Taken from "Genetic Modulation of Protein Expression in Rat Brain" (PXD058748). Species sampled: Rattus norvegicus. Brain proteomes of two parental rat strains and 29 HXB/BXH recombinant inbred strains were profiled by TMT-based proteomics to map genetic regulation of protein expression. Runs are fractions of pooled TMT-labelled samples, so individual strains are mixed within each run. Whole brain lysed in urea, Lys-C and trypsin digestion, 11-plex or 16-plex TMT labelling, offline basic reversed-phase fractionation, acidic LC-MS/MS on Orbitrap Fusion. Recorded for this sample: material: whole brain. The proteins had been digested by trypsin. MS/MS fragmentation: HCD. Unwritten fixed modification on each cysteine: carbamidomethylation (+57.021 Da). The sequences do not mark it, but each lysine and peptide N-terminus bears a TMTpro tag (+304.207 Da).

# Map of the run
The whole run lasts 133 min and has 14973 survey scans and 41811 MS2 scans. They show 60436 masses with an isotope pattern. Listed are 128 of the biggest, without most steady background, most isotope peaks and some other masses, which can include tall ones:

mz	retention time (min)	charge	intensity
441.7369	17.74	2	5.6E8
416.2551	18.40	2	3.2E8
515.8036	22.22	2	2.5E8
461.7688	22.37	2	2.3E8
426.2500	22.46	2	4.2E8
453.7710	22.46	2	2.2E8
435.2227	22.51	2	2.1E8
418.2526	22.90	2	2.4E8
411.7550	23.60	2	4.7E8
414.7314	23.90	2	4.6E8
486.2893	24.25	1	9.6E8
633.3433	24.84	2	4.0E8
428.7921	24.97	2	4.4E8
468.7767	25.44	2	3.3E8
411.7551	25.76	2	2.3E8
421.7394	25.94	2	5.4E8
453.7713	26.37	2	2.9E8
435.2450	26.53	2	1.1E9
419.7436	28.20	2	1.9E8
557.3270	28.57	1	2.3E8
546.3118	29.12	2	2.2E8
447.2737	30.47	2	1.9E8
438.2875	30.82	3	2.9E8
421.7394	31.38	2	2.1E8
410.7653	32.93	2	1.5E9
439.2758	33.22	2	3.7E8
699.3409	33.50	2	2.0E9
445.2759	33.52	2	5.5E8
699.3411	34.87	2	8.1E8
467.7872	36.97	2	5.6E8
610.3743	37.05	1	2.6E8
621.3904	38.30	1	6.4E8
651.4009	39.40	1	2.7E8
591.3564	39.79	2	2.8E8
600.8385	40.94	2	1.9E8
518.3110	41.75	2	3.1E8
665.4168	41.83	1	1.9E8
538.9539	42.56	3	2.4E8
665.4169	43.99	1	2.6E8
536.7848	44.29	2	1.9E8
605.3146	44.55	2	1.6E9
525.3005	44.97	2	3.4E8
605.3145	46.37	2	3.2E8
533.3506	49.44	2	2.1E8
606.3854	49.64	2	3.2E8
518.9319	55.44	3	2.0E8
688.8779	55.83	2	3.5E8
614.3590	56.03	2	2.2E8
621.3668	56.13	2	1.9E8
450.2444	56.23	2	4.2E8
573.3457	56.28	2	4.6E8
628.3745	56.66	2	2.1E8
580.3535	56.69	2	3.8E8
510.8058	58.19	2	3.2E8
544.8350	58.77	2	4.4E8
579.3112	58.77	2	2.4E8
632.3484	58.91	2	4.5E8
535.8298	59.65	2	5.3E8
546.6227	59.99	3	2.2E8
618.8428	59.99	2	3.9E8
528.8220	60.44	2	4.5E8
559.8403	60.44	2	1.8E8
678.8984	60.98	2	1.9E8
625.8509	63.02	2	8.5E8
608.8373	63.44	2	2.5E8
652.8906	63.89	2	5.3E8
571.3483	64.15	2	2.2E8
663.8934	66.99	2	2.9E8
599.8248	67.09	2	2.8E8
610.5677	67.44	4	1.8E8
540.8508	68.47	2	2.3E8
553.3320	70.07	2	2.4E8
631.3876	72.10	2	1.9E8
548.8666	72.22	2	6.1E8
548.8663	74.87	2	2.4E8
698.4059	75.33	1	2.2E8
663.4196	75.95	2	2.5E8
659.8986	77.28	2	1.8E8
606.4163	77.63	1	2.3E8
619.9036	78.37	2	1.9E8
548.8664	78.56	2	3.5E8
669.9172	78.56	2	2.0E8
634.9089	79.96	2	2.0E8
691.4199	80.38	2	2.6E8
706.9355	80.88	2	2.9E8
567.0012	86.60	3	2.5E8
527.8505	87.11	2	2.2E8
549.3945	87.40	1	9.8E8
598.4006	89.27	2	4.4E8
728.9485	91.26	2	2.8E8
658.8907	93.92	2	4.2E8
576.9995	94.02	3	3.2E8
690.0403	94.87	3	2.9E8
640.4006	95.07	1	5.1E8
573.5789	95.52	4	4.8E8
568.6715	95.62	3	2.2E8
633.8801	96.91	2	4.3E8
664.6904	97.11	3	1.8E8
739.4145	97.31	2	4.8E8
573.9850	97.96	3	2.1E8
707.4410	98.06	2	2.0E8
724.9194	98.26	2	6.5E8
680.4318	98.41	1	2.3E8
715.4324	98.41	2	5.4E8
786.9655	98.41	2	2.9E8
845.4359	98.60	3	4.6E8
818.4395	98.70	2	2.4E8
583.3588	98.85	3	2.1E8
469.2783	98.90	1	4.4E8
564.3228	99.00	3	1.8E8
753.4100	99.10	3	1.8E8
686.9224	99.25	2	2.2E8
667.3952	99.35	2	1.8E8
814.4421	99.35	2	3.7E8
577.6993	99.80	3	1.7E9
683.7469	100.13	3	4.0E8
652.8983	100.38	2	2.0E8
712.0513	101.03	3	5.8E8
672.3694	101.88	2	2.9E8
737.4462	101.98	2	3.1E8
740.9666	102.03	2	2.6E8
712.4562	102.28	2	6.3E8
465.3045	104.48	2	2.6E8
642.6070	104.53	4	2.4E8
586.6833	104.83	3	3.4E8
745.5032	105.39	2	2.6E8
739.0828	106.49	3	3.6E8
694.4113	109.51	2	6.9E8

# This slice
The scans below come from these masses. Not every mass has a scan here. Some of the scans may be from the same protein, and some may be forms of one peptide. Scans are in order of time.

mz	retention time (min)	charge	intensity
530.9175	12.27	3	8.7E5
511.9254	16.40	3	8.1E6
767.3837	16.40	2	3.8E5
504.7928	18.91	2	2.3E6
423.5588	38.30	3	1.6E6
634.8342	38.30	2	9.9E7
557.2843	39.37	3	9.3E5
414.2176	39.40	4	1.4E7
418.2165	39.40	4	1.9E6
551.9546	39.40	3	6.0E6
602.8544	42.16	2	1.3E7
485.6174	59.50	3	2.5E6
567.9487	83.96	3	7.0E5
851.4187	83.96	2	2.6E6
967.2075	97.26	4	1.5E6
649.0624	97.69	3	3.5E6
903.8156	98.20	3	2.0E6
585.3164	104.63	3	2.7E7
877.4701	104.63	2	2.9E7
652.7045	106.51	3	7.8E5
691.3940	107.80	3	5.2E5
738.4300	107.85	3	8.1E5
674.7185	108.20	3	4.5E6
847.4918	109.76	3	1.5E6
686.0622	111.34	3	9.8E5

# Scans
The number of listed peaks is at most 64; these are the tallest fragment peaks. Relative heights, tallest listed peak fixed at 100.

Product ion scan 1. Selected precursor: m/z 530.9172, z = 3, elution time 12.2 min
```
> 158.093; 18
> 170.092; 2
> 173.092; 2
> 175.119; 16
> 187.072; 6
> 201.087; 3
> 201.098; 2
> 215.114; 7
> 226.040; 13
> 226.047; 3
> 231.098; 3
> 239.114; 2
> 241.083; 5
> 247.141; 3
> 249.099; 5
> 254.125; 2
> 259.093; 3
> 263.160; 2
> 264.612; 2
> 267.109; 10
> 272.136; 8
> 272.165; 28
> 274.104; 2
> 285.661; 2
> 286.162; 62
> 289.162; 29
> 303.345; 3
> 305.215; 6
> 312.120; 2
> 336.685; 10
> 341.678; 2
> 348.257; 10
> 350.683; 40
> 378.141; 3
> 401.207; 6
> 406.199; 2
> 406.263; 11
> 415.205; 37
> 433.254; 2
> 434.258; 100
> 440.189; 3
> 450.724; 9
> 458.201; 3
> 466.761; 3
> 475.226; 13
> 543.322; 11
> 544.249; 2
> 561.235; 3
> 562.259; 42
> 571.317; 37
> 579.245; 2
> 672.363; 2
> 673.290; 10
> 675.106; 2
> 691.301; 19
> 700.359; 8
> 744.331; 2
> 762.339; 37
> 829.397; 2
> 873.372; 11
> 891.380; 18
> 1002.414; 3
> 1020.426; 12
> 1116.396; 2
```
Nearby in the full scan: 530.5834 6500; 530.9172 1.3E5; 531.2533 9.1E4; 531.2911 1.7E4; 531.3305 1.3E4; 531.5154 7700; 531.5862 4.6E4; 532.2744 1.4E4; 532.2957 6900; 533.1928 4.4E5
Call: EHEEAESGEGGR
Match confidence: 99%
Marked peaks: y1-NH3+ (158.09); int(EA-CO) (173.09); y1+ (175.12); int(GE) (187.07); int(EA) (201.09); y2-NH3+ (215.11); int(EE-CO) (231.10); int(HE-CO) (239.11); int(EE-H2O) (241.08); int(HE-H2O) (249.10); int(EE) (259.09); int(HE) (267.11); y3-NH3+ (272.14); int(ESG) (274.10); b2++ (286.16); y3+ (289.16); cleaved tag (305.22); b3-H2O++ (341.68); b3++ (350.68); b4-H2O++ (406.20); a1+ (406.26); b4++ (415.21); b1+ (434.26); b5++ (450.72); y5-NH3+ (458.20); y5+ (475.23); a2+ (543.32); y6-H2O+ (544.25); y6+ (562.26); b2+ (571.32); y11++ (579.25); a3+ (672.36); y7-H2O+ (673.29); y7+ (691.30); b3+ (700.36); y8-H2O+ (744.33); y8+ (762.34); b4+ (829.40); y9-H2O+ (873.37); y9+ (891.38); y10-H2O+ (1002.41); y10+ (1020.43)

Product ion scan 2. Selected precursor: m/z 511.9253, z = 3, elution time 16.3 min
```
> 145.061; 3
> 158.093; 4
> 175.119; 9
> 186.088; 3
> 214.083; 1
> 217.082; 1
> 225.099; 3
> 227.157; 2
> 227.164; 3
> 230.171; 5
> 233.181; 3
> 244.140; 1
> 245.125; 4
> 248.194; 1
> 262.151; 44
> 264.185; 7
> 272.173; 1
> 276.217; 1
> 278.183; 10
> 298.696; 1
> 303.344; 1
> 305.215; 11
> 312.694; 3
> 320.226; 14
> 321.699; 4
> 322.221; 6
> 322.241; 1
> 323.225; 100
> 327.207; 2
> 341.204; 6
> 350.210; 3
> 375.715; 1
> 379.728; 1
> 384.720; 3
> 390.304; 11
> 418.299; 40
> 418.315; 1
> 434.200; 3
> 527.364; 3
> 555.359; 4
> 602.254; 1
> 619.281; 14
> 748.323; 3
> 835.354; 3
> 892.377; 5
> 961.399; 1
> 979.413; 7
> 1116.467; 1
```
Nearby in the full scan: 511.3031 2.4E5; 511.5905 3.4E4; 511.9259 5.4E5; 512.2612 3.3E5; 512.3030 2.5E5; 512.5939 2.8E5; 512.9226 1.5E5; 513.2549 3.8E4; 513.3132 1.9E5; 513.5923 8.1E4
Call: LHSGSEGQGDSR
Match confidence: 99%
Marked peaks: int(SG) (145.06); y1-NH3+ (158.09); y1+ (175.12); int(GQ) (186.09); int(SE) (217.08); int(HS) (225.10); y2-H2O+ (244.14); y2-NH3+ (245.13); y2+ (262.15); b2++ (278.18); cleaved tag (305.22); b3-H2O++ (312.69); b3++ (321.70); b4-H2O++ (341.20); b4++ (350.21); b5-H2O++ (384.72); a1+ (390.30); b1+ (418.30); y4+ (434.20); a2+ (527.36); b2+ (555.36); y6-NH3+ (602.25); y6+ (619.28); y7+ (748.32); y8+ (835.35); y9+ (892.38); y10-H2O+ (961.40); y10+ (979.41); y11+ (1116.47)

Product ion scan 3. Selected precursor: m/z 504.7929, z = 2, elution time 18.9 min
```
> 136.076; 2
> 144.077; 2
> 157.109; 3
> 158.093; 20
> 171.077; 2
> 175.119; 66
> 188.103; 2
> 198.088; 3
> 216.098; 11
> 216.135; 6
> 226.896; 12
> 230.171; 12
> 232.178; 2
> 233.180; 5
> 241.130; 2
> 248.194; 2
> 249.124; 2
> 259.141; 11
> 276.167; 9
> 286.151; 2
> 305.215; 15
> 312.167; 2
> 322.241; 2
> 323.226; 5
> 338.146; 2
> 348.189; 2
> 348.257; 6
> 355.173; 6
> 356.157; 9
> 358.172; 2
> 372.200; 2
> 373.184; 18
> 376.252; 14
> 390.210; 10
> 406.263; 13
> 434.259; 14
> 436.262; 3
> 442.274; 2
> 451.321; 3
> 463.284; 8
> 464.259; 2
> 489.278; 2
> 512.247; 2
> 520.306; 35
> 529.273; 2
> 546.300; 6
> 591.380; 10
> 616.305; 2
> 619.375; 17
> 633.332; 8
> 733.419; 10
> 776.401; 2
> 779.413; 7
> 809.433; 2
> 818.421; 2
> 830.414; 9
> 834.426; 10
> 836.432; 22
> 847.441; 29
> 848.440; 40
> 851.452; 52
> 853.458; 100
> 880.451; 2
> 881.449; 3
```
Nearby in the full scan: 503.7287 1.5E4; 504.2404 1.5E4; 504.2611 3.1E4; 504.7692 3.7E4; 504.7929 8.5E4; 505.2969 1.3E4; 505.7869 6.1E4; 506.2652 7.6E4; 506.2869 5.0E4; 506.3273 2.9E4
Call: ASGVNTR
Match confidence: 90%
Marked peaks: y1-H2O+ (157.11); y1-NH3+ (158.09); y1+ (175.12); y2-NH3+ (259.14); y2+ (276.17); cleaved tag (305.22); a1+ (348.26); int(SGVN) (358.17); y3-H2O+ (372.20); y3-NH3+ (373.18); b1+ (376.25); y3+ (390.21); b2+ (463.28); y4+ (489.28); b3+ (520.31); y5-NH3+ (529.27); y5+ (546.30); a4+ (591.38); y6-NH3+ (616.31); b4+ (619.38); y6+ (633.33); b5+ (733.42)

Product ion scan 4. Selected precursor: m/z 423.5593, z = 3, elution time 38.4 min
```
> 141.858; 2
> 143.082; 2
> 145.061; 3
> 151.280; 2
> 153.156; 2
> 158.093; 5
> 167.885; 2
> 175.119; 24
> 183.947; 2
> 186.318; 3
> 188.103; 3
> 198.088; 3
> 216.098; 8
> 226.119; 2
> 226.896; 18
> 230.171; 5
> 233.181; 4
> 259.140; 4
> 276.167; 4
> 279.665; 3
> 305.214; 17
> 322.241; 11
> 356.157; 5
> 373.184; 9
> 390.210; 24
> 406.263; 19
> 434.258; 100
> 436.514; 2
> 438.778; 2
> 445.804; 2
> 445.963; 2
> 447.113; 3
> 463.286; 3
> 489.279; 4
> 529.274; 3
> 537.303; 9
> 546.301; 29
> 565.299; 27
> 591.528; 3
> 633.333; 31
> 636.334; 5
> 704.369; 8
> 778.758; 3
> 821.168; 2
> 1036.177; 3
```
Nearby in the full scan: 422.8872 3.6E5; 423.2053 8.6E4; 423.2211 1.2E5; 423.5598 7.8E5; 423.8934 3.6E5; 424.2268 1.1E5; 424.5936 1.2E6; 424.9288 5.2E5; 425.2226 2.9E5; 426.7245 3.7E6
Compared with scan 3, this peptide measures about 260.08 Da heavier. Shared peaks include that scan's y1+, y2+, y3+, y4+, y5+ and y6+. Moved by the same mass: scan 3's b1+ to 636.33 (b3+ here).
Call: EMASGVNTR
Match confidence: 99%
Marked peaks: int(SG) (145.06); y1-NH3+ (158.09); y1+ (175.12); int(NT-CO) (188.10); int(NT-H2O) (198.09); int(NT) (216.10); y2-NH3+ (259.14); y2+ (276.17); cleaved tag (305.21); y3-NH3+ (373.18); y3+ (390.21); a1+ (406.26); b1+ (434.26); y4+ (489.28); y5-NH3+ (529.27); a2+ (537.30); y5+ (546.30); b2+ (565.30); y6+ (633.33); b3+ (636.33); y7+ (704.37)

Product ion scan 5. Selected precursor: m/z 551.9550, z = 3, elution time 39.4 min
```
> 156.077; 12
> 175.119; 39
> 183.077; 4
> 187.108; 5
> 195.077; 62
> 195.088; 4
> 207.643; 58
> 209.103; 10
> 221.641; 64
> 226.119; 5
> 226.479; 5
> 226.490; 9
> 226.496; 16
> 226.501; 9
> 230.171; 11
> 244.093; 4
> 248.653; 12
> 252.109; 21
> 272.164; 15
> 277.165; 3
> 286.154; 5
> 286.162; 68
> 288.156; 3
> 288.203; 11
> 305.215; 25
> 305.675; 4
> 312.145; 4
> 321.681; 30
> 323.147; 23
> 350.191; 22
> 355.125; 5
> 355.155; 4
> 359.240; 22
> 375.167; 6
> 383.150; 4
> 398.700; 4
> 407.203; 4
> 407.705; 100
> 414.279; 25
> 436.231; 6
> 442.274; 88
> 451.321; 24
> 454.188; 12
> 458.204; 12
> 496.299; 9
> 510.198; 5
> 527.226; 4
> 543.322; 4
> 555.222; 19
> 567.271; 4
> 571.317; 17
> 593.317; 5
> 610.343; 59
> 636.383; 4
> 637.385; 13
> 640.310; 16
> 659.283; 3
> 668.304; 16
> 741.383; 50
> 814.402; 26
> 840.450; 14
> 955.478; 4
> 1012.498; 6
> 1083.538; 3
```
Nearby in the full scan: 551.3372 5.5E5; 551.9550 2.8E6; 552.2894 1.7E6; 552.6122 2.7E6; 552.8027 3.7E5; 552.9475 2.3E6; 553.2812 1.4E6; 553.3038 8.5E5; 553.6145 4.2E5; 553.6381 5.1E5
Call: HEAGDVMGGHAIR
Match confidence: 99%
Marked peaks: y1+ (175.12); int(GH) (195.09); int(HA) (209.10); b1++ (221.64); int(AGD) (244.09); y4++ (248.65); int(GGH) (252.11); y5++ (277.17); b2++ (286.16); y2+ (288.20); cleaved tag (305.22); y6++ (305.68); b3++ (321.68); int(GGHA) (323.15); b4++ (350.19); y3+ (359.24); int(MGGH) (383.15); b5-H2O++ (398.70); b5++ (407.71); a1+ (414.28); b1+ (442.27); y4+ (496.30); a2+ (543.32); b2+ (571.32); y6-NH3+ (593.32); y6+ (610.34); y7+ (741.38); b5+ (814.40); y8+ (840.45); y9+ (955.48); y10+ (1012.50); y11+ (1083.54)

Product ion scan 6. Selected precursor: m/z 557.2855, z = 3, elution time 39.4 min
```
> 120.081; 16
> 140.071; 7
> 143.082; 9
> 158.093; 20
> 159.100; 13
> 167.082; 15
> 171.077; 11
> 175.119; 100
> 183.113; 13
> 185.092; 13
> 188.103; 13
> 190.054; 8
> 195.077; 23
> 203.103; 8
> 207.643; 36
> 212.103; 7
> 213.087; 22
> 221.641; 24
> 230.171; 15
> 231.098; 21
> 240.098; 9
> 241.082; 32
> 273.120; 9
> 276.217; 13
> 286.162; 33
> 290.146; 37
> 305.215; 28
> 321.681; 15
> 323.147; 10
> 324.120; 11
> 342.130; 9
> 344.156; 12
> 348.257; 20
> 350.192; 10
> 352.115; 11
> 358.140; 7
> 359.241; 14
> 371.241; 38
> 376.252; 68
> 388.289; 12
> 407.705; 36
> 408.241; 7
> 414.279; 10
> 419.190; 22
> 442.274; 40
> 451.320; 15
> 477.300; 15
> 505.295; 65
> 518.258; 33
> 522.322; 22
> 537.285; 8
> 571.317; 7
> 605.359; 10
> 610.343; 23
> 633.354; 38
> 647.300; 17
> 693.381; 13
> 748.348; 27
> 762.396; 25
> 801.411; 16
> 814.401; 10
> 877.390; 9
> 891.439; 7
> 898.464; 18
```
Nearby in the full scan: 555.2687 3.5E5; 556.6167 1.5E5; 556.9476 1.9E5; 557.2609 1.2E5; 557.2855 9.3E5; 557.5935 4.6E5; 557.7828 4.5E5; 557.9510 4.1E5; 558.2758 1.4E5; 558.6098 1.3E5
Compared with scan 5, this peptide measures about 15.99 Da heavier. Shared peaks include that scan's b2++, b3++, b4++, b5+, b5++, y1+, y3+ and y6+.
Call: HEAGDVM(+15.99)GGHAIR
Match confidence: 99%
Marked peaks: y1-NH3+ (158.09); y1+ (175.12); b1++ (221.64); b2++ (286.16); cleaved tag (305.22); b3++ (321.68); int(GGHA) (323.15); b4++ (350.19); y3+ (359.24); b5++ (407.71); a1+ (414.28); b1+ (442.27); b2+ (571.32); y6+ (610.34); b10-H2O++ (647.30); y7-CH4SO+ (693.38); b5+ (814.40)

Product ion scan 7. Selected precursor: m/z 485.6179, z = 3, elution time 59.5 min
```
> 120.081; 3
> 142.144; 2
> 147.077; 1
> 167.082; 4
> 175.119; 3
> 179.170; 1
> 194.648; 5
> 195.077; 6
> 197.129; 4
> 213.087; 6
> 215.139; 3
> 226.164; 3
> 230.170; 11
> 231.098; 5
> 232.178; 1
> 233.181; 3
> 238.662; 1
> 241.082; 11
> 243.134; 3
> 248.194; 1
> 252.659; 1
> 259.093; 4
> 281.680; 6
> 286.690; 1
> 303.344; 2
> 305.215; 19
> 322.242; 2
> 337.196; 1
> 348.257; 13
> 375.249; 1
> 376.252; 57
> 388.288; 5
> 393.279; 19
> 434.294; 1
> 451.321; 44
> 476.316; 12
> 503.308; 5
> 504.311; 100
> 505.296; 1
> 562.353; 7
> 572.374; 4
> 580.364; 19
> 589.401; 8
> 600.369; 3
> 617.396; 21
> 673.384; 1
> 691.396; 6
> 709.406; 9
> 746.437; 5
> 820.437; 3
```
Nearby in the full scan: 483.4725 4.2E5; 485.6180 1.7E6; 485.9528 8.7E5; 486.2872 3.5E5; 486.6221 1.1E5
Call: AQLEEEK
Match confidence: 55%
Other contenders: AQIEEEK [40%]
These differ only by I and L, which have the same mass.
Marked peaks (top candidate): int(LE-CO) (215.14); y1++ (226.16); int(EE-CO) (231.10); int(EE-H2O) (241.08); int(LE) (243.13); int(EE) (259.09); y2-H2O++ (281.68); cleaved tag (305.22); a1+ (348.26); b1+ (376.25); y1-NH3+ (434.29); y1+ (451.32); a2+ (476.32); b2+ (504.31); y2-H2O+ (562.35); y2+ (580.36); a3+ (589.40); b3-NH3+ (600.37); b3+ (617.40); y3-H2O+ (691.40); y3+ (709.41); b4+ (746.44); y4-H2O+ (820.44)

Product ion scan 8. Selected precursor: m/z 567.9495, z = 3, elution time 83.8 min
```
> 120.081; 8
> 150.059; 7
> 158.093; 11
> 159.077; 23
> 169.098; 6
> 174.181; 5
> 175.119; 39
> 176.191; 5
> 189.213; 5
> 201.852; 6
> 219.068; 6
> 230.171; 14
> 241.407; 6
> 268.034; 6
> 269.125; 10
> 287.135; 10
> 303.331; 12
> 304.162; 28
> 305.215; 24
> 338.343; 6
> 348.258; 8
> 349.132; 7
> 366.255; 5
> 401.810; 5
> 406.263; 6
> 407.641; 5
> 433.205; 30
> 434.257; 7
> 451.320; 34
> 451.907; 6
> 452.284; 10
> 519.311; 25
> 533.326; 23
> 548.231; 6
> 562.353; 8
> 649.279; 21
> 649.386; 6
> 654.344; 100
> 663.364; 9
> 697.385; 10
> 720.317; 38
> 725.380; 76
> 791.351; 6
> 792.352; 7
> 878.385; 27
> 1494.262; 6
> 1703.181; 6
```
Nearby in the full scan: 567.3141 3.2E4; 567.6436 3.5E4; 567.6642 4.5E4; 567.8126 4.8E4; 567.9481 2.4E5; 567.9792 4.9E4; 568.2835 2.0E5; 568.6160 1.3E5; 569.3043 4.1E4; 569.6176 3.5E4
Call: FSDAVSAATDEER
Match confidence: 99%
Marked peaks: imm. F (120.08); y1-NH3+ (158.09); int(SA) (159.08); y1+ (175.12); y2-NH3+ (287.14); y2+ (304.16); cleaved tag (305.22); y3+ (433.21); b1+ (452.28); y4+ (548.23); y5+ (649.28); b3+ (654.34); a4+ (697.39); y6+ (720.32); b4+ (725.38); y7+ (791.35); y8+ (878.39)

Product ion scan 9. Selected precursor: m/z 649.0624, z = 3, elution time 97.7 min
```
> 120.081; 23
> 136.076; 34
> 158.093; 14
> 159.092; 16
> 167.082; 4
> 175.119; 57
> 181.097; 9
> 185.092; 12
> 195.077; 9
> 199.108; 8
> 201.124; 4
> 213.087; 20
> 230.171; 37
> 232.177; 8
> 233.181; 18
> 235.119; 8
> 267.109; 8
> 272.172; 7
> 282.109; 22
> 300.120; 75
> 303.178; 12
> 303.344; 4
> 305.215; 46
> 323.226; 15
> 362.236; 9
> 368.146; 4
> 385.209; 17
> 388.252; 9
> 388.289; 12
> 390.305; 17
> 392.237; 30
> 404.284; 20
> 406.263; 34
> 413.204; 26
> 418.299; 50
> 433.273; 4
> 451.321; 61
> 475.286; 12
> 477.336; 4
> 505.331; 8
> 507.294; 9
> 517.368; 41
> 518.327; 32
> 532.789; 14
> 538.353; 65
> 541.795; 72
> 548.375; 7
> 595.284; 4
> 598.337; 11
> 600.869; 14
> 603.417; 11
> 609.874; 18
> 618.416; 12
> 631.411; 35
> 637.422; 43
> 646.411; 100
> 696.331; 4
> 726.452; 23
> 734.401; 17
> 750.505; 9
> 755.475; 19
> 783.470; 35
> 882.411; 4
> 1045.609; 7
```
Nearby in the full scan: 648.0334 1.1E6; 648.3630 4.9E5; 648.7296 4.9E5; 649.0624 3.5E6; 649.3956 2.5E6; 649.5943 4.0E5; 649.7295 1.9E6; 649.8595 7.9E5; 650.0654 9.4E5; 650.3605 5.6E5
Call: IVEHPSDLIVSK
Match confidence: 99%
Marked peaks: int(PS-H2O) (167.08); int(PS) (185.09); int(HP) (235.12); int(EH) (267.11); int(PSD-H2O) (282.11); int(PSD) (300.12); cleaved tag (305.22); a1+ (390.31); b4++ (392.24); int(PSDL) (413.20); b1+ (418.30); y1+ (451.32); b2+ (517.37); b7-H2O++ (532.79); y2+ (538.35); b7++ (541.80); b8++ (598.34); a3+ (618.42); y3+ (637.42); b3+ (646.41); y4+ (750.51); a4+ (755.48); b4+ (783.47)

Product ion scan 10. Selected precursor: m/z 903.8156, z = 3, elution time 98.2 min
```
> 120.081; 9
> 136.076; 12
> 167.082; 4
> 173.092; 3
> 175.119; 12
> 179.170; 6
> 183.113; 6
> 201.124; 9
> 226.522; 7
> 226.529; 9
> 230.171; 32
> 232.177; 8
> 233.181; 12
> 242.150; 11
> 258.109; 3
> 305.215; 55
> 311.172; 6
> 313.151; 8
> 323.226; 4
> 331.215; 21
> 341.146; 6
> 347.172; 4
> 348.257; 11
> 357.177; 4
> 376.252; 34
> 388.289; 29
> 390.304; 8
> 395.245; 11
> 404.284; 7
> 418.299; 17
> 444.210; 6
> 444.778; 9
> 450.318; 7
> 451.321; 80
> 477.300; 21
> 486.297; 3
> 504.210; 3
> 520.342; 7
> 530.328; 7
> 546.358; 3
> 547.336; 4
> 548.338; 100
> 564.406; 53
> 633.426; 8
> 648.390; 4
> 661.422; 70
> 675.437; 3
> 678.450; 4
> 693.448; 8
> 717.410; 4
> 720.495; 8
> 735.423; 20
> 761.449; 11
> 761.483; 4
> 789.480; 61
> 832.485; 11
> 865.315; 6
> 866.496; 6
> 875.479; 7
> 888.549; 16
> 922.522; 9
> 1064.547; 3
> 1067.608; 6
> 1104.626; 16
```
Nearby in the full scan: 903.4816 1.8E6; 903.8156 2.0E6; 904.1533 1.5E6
Call: ATAIQVTDISGGCGAM(+15.99)YEIK
Match confidence: 90%
Marked peaks: imm. Y (136.08); int(TA) (173.09); int(VT-H2O) (183.11); int(VT) (201.12); int(IQ) (242.15); cleaved tag (305.22); a1+ (348.26); b1+ (376.25); int(QVTD) (444.21); y1+ (451.32); b2+ (477.30); a3+ (520.34); b3-H2O+ (530.33); b3+ (548.34); y2+ (564.41); a4+ (633.43); b4+ (661.42); y3-H2O+ (675.44); y3+ (693.45); a5+ (761.48); b5+ (789.48); b6+ (888.55); y7-CH4SO+ (1067.61); b8+ (1104.63)

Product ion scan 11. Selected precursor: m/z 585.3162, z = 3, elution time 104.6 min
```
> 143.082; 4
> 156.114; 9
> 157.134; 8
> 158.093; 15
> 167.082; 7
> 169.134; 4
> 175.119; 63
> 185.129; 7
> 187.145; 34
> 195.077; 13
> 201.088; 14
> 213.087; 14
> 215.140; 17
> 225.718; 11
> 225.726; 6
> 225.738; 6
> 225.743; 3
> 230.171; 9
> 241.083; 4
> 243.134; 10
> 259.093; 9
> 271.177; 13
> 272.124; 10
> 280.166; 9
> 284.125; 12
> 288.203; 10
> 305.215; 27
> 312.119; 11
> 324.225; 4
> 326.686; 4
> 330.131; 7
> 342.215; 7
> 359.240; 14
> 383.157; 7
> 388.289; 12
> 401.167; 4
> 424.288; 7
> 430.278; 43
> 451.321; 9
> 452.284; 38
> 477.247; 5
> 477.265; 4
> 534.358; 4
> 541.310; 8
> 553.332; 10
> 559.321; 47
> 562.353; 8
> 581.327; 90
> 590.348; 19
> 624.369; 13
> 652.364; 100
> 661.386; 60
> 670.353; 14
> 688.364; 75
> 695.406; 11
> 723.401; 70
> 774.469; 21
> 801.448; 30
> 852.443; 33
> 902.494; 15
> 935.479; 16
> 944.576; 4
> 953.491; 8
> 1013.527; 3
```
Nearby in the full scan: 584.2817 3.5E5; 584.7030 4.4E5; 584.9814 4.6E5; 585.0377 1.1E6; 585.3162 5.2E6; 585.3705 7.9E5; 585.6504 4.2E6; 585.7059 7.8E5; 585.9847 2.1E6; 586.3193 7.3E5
Call: FEAAETLEEAALR
Match confidence: 99%
Marked peaks: int(AA) (143.08); int(AL-CO) (157.13); y1-NH3+ (158.09); y1+ (175.12); int(AL) (185.13); int(TL-CO) (187.15); int(EA) (201.09); int(TL) (215.14); int(EE-H2O) (241.08); int(LE) (243.13); int(EE) (259.09); y2-NH3+ (271.18); int(EAA) (272.12); y5++ (280.17); y2+ (288.20); cleaved tag (305.22); int(EEA-H2O) (312.12); int(EEA) (330.13); y3-NH3+ (342.22); y3+ (359.24); int(EAAE) (401.17); a1+ (424.29); y4+ (430.28); b1+ (452.28); y5-H2O+ (541.31); a2+ (553.33); y5+ (559.32); b2+ (581.33); a3+ (624.37); b3+ (652.36); y6-H2O+ (670.35); y6+ (688.36); a4+ (695.41); b4+ (723.40); y7+ (801.45); b5+ (852.44); y8+ (902.49); b6-H2O+ (935.48); b6+ (953.49); y9-H2O+ (1013.53)

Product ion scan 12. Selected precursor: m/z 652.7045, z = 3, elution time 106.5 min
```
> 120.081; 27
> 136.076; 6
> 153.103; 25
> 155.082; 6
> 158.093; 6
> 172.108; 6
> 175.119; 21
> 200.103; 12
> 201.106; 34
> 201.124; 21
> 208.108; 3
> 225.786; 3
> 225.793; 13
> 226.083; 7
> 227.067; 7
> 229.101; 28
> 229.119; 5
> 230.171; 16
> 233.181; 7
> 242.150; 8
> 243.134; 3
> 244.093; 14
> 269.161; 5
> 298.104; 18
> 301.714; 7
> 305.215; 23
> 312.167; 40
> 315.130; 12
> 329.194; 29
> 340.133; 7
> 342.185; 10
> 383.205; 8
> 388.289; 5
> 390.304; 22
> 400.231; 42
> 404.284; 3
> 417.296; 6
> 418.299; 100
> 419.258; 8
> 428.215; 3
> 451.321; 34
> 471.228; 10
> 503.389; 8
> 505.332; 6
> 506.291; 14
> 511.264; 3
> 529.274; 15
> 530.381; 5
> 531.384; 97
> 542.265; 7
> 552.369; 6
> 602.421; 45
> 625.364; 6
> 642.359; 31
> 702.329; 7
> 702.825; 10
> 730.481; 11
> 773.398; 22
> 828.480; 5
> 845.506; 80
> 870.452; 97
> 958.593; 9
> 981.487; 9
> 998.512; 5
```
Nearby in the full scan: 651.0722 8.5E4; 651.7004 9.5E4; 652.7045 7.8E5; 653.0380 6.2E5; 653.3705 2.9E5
Call: LIAQDLQPMLEAPGR
Match confidence: 99%
Marked peaks: int(PG) (155.08); y1-NH3+ (158.09); int(AQ-CO) (172.11); y1+ (175.12); int(AQ) (200.10); int(PM-CO) (201.11); int(DL-CO) (201.12); int(PM) (229.10); int(DL) (229.12); int(LQ) (242.15); int(LE) (243.13); int(QD) (244.09); cleaved tag (305.22); y3-NH3+ (312.17); int(AQD) (315.13); y3+ (329.19); int(PML) (342.19); y4-NH3+ (383.21); a1+ (390.30); y4+ (400.23); b1+ (418.30); int(IAQD) (428.22); int(PMLE) (471.23); a2+ (503.39); y5-H2O+ (511.26); y5+ (529.27); b2+ (531.38); int(PMLEA) (542.27); b3+ (602.42); y6+ (642.36); b4+ (730.48); y7+ (773.40); b5-NH3+ (828.48); b5+ (845.51); y8+ (870.45); b6+ (958.59); y9-NH3+ (981.49); y9+ (998.51)

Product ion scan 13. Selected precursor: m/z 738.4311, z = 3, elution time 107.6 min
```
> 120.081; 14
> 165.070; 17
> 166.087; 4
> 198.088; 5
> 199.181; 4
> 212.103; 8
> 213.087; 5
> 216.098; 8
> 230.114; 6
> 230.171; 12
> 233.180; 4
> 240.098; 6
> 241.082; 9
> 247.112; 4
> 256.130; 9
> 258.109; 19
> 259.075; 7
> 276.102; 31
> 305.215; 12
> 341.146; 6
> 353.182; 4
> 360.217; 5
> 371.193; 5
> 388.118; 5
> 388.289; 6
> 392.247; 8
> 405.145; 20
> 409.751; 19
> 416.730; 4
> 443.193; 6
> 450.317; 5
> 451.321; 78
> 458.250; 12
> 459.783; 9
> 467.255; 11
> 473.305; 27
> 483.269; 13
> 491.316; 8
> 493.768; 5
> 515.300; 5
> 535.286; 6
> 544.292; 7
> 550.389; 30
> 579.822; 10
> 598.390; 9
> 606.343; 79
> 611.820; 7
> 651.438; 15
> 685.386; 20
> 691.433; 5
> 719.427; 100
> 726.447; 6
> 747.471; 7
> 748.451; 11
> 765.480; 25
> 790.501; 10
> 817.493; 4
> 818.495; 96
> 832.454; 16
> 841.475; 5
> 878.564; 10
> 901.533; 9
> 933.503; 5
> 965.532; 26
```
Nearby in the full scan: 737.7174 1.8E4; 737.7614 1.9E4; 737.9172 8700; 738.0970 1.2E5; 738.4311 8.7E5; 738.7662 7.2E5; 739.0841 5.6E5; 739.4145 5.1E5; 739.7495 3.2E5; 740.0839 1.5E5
Call: SVDLVM(+15.99)QELINTVK
Match confidence: 99%
Marked peaks: int(NT-H2O) (198.09); int(NT) (216.10); int(QE-CO) (230.11); int(QE-H2O) (240.10); int(VM(+15.99)) (247.11); int(QE) (258.11); int(M(+15.99)Q) (276.10); cleaved tag (305.22); int(QEL-H2O) (353.18); int(QEL) (371.19); b1+ (392.25); int(M(+15.99)QE) (405.15); y1+ (451.32); b2-H2O+ (473.31); b2+ (491.32); y2+ (550.39); b3+ (606.34); y3+ (651.44); a4+ (691.43); b4+ (719.43); y4-H2O+ (747.47); y4-NH3+ (748.45); y4+ (765.48); a5+ (790.50); b5+ (818.50); y5+ (878.56); b6-CH4SO+ (901.53); b6+ (965.53)

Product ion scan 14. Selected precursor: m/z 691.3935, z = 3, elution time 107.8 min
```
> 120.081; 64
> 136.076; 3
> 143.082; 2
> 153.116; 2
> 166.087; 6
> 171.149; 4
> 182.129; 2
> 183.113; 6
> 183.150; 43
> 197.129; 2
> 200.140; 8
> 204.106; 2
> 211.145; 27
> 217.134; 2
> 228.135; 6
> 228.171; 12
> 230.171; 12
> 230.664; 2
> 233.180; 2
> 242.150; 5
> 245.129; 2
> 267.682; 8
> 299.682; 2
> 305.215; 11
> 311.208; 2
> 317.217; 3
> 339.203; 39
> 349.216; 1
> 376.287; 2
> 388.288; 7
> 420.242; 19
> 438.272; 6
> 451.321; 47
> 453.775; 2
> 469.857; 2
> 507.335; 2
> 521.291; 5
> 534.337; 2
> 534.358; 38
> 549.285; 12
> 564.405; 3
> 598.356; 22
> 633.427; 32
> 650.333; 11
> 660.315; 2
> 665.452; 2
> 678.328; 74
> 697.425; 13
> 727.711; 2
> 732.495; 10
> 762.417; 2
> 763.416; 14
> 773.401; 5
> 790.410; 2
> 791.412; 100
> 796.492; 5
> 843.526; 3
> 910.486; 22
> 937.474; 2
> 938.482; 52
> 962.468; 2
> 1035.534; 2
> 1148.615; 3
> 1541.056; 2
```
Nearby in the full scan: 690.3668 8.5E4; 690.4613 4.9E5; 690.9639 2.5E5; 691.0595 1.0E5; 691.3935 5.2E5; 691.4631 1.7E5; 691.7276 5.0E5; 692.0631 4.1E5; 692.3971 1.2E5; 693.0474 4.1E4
Call: DEELFPLQVVM(+15.99)K
Match confidence: 99%
Marked peaks: imm. F (120.08); int(PL-CO) (183.15); int(QV-CO) (200.14); int(PL) (211.15); int(FP-CO) (217.13); int(QV) (228.14); int(LQ) (242.15); int(FP) (245.13); y2-CH4SO++ (267.68); y2++ (299.68); cleaved tag (305.22); y3-CH4SO++ (317.22); int(PLQ) (339.20); y3++ (349.22); b1+ (420.24); int(PLQV) (438.27); y1+ (451.32); a2+ (521.29); y2-CH4SO+ (534.36); b2+ (549.29); y2+ (598.36); y3-CH4SO+ (633.43); a3+ (650.33); b3-H2O+ (660.32); b3+ (678.33); y3+ (697.43); y4-CH4SO+ (732.50); a4+ (763.42); b4-H2O+ (773.40); b4+ (791.41); y4+ (796.49); a5+ (910.49); b5+ (938.48); b6+ (1035.53); b7+ (1148.62)

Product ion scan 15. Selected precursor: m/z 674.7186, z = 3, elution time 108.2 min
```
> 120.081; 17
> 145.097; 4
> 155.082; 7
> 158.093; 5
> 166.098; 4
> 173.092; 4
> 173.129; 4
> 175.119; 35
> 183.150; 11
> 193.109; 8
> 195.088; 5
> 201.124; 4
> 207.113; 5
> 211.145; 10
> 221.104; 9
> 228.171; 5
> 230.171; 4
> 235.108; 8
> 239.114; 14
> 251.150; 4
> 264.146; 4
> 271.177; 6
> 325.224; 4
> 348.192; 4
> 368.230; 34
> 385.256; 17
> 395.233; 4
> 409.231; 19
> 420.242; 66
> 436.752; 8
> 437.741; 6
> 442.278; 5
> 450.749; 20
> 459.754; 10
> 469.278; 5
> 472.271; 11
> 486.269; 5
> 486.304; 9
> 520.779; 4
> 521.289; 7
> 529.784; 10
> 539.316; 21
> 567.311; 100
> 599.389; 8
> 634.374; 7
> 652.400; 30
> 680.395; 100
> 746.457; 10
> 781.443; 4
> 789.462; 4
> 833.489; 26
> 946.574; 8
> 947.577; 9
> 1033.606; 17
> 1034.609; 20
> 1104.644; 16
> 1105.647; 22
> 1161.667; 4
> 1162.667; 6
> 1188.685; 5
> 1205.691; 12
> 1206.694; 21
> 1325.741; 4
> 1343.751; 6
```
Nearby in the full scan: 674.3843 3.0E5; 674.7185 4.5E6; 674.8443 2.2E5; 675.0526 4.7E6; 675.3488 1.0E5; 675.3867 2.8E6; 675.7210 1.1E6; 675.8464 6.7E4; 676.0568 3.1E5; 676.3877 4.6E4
Call: DFIHTASLSFLTPLR
Match confidence: 99%
Marked peaks: imm. F (120.08); int(TA-CO) (145.10); int(TA-H2O) (155.08); y1-NH3+ (158.09); int(TA) (173.09); int(SL-CO) (173.13); y1+ (175.12); int(PL-CO) (183.15); int(SL) (201.12); int(SF-CO) (207.11); int(PL) (211.15); int(HT-H2O) (221.10); int(SF) (235.11); int(HT) (239.11); int(IH) (251.15); y2-NH3+ (271.18); int(LSF) (348.19); y3-NH3+ (368.23); y3+ (385.26); b4++ (409.23); b1+ (420.24); b5-H2O++ (450.75); b5++ (459.75); y4-NH3+ (469.28); b6-H2O++ (486.27); y4+ (486.30); b7-H2O++ (529.78); a2+ (539.32); b2+ (567.31); y5+ (599.39); a3+ (652.40); b3+ (680.40); y6+ (746.46); y7+ (833.49); y8+ (946.57); y9+ (1033.61); y9+ 13C (1034.61); y10+ (1104.64); y10+ 13C (1105.65); y11+ (1205.69)

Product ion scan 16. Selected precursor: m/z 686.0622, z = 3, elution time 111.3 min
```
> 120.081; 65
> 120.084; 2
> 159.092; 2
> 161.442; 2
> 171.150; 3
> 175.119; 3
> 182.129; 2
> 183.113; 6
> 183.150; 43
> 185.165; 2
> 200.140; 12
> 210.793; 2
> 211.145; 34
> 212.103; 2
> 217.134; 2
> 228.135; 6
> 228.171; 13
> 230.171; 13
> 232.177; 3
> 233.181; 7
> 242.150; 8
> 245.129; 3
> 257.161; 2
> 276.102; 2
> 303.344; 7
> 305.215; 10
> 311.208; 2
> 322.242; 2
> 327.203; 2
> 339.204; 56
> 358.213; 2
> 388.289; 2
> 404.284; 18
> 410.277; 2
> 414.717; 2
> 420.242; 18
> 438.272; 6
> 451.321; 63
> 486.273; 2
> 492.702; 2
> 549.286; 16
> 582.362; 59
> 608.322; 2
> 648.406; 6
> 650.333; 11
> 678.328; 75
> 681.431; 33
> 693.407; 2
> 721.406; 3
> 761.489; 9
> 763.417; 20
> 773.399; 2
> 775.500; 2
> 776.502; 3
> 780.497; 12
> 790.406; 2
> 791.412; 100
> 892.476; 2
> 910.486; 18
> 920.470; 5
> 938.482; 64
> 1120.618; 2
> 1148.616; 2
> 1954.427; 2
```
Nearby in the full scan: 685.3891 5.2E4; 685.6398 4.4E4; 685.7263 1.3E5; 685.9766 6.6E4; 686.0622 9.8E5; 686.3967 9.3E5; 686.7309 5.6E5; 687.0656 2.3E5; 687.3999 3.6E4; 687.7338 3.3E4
Against scan 14, this peptide measures about 15.99 Da lighter. The peaks in common include scan 14's b1+, b2+, b3+, b4+, b5+, b7+ and y1+. Shifted by that mass: that scan's y2+ to 582.36, y3+ to 681.43, y4+ to 780.50.
Call: DEELFPLQVVMK
Match confidence: 99%
Marked peaks: imm. F (120.08); int(PL-CO) (183.15); int(QV-CO) (200.14); int(PL) (211.15); int(FP-CO) (217.13); int(QV) (228.14); int(LQ) (242.15); int(FP) (245.13); cleaved tag (305.22); int(QVV) (327.20); int(PLQ) (339.20); int(LFP) (358.21); b1+ (420.24); int(PLQV) (438.27); y1+ (451.32); int(FPLQ) (486.27); b2+ (549.29); y2+ (582.36); a3+ (650.33); b3+ (678.33); y3+ (681.43); a4+ (763.42); b4-H2O+ (773.40); y4+ (780.50); b4+ (791.41); a5+ (910.49); b5-H2O+ (920.47); b5+ (938.48); a7+ (1120.62); b7+ (1148.62)

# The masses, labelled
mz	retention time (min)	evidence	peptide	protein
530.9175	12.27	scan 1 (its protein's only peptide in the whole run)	EHEEAESGEGGR	Slc12a4 (rests on one peptide)
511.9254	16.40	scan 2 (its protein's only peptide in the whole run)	LHSGSEGQGDSR	Rap1gap2 (rests on one peptide)
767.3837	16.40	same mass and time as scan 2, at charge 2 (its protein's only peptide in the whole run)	LHSGSEGQGDSR	Rap1gap2 (rests on one peptide)
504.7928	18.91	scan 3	ASGVNTR	Atp6v0a1
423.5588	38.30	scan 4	EMASGVNTR	Atp6v0a1
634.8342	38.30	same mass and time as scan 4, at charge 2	EMASGVNTR	Atp6v0a1
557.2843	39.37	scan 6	HEAGDVM(+15.99)GGHAIR	Ctsb
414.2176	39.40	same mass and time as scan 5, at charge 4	HEAGDVMGGHAIR	Ctsb
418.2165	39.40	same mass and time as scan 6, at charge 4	HEAGDVM(+15.99)GGHAIR	Ctsb
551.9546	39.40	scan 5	HEAGDVMGGHAIR	Ctsb
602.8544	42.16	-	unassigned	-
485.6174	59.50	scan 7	AQLEEEK (I or L uncertain)	Klc1 (or a close relative)
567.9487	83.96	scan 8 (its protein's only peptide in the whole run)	FSDAVSAATDEER	Arhgap32 (rests on one peptide)
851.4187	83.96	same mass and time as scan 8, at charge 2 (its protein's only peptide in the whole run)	FSDAVSAATDEER	Arhgap32 (rests on one peptide)
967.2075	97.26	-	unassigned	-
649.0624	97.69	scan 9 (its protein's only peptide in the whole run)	IVEHPSDLIVSK	Robo1 (rests on one peptide)
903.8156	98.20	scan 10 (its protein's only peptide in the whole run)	ATAIQVTDISGGCGAM(+15.99)YEIK	Bola3 (rests on one peptide)
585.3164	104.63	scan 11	FEAAETLEEAALR	Klc1
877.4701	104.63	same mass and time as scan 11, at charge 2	FEAAETLEEAALR	Klc1
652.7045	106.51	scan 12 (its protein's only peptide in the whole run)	LIAQDLQPMLEAPGR	Jph4 (rests on one peptide)
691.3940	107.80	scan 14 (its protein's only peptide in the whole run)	DEELFPLQVVM(+15.99)K	Washc4 (rests on one peptide)
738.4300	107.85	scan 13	SVDLVM(+15.99)QELINTVK	Dnm3
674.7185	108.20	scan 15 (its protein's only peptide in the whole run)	DFIHTASLSFLTPLR	Sh3glb2 (rests on one peptide)
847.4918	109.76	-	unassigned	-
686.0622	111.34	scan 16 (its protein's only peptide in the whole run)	DEELFPLQVVMK	Washc4 (rests on one peptide)

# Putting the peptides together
- Scans 3 and 4: 2 peptides of V-type proton ATPase 116 kDa subunit a 1 (Atp6v0a1, P25286). These scans cover residues 256-264 of its 838 residues.
- Scans 7 and 11: 2 peptides of Kinesin light chain 1 (Klc1, P37285). These scans cover residues 139-145 and 480-492 of its 560 residues. 1 of the peptides could also come from a close relative.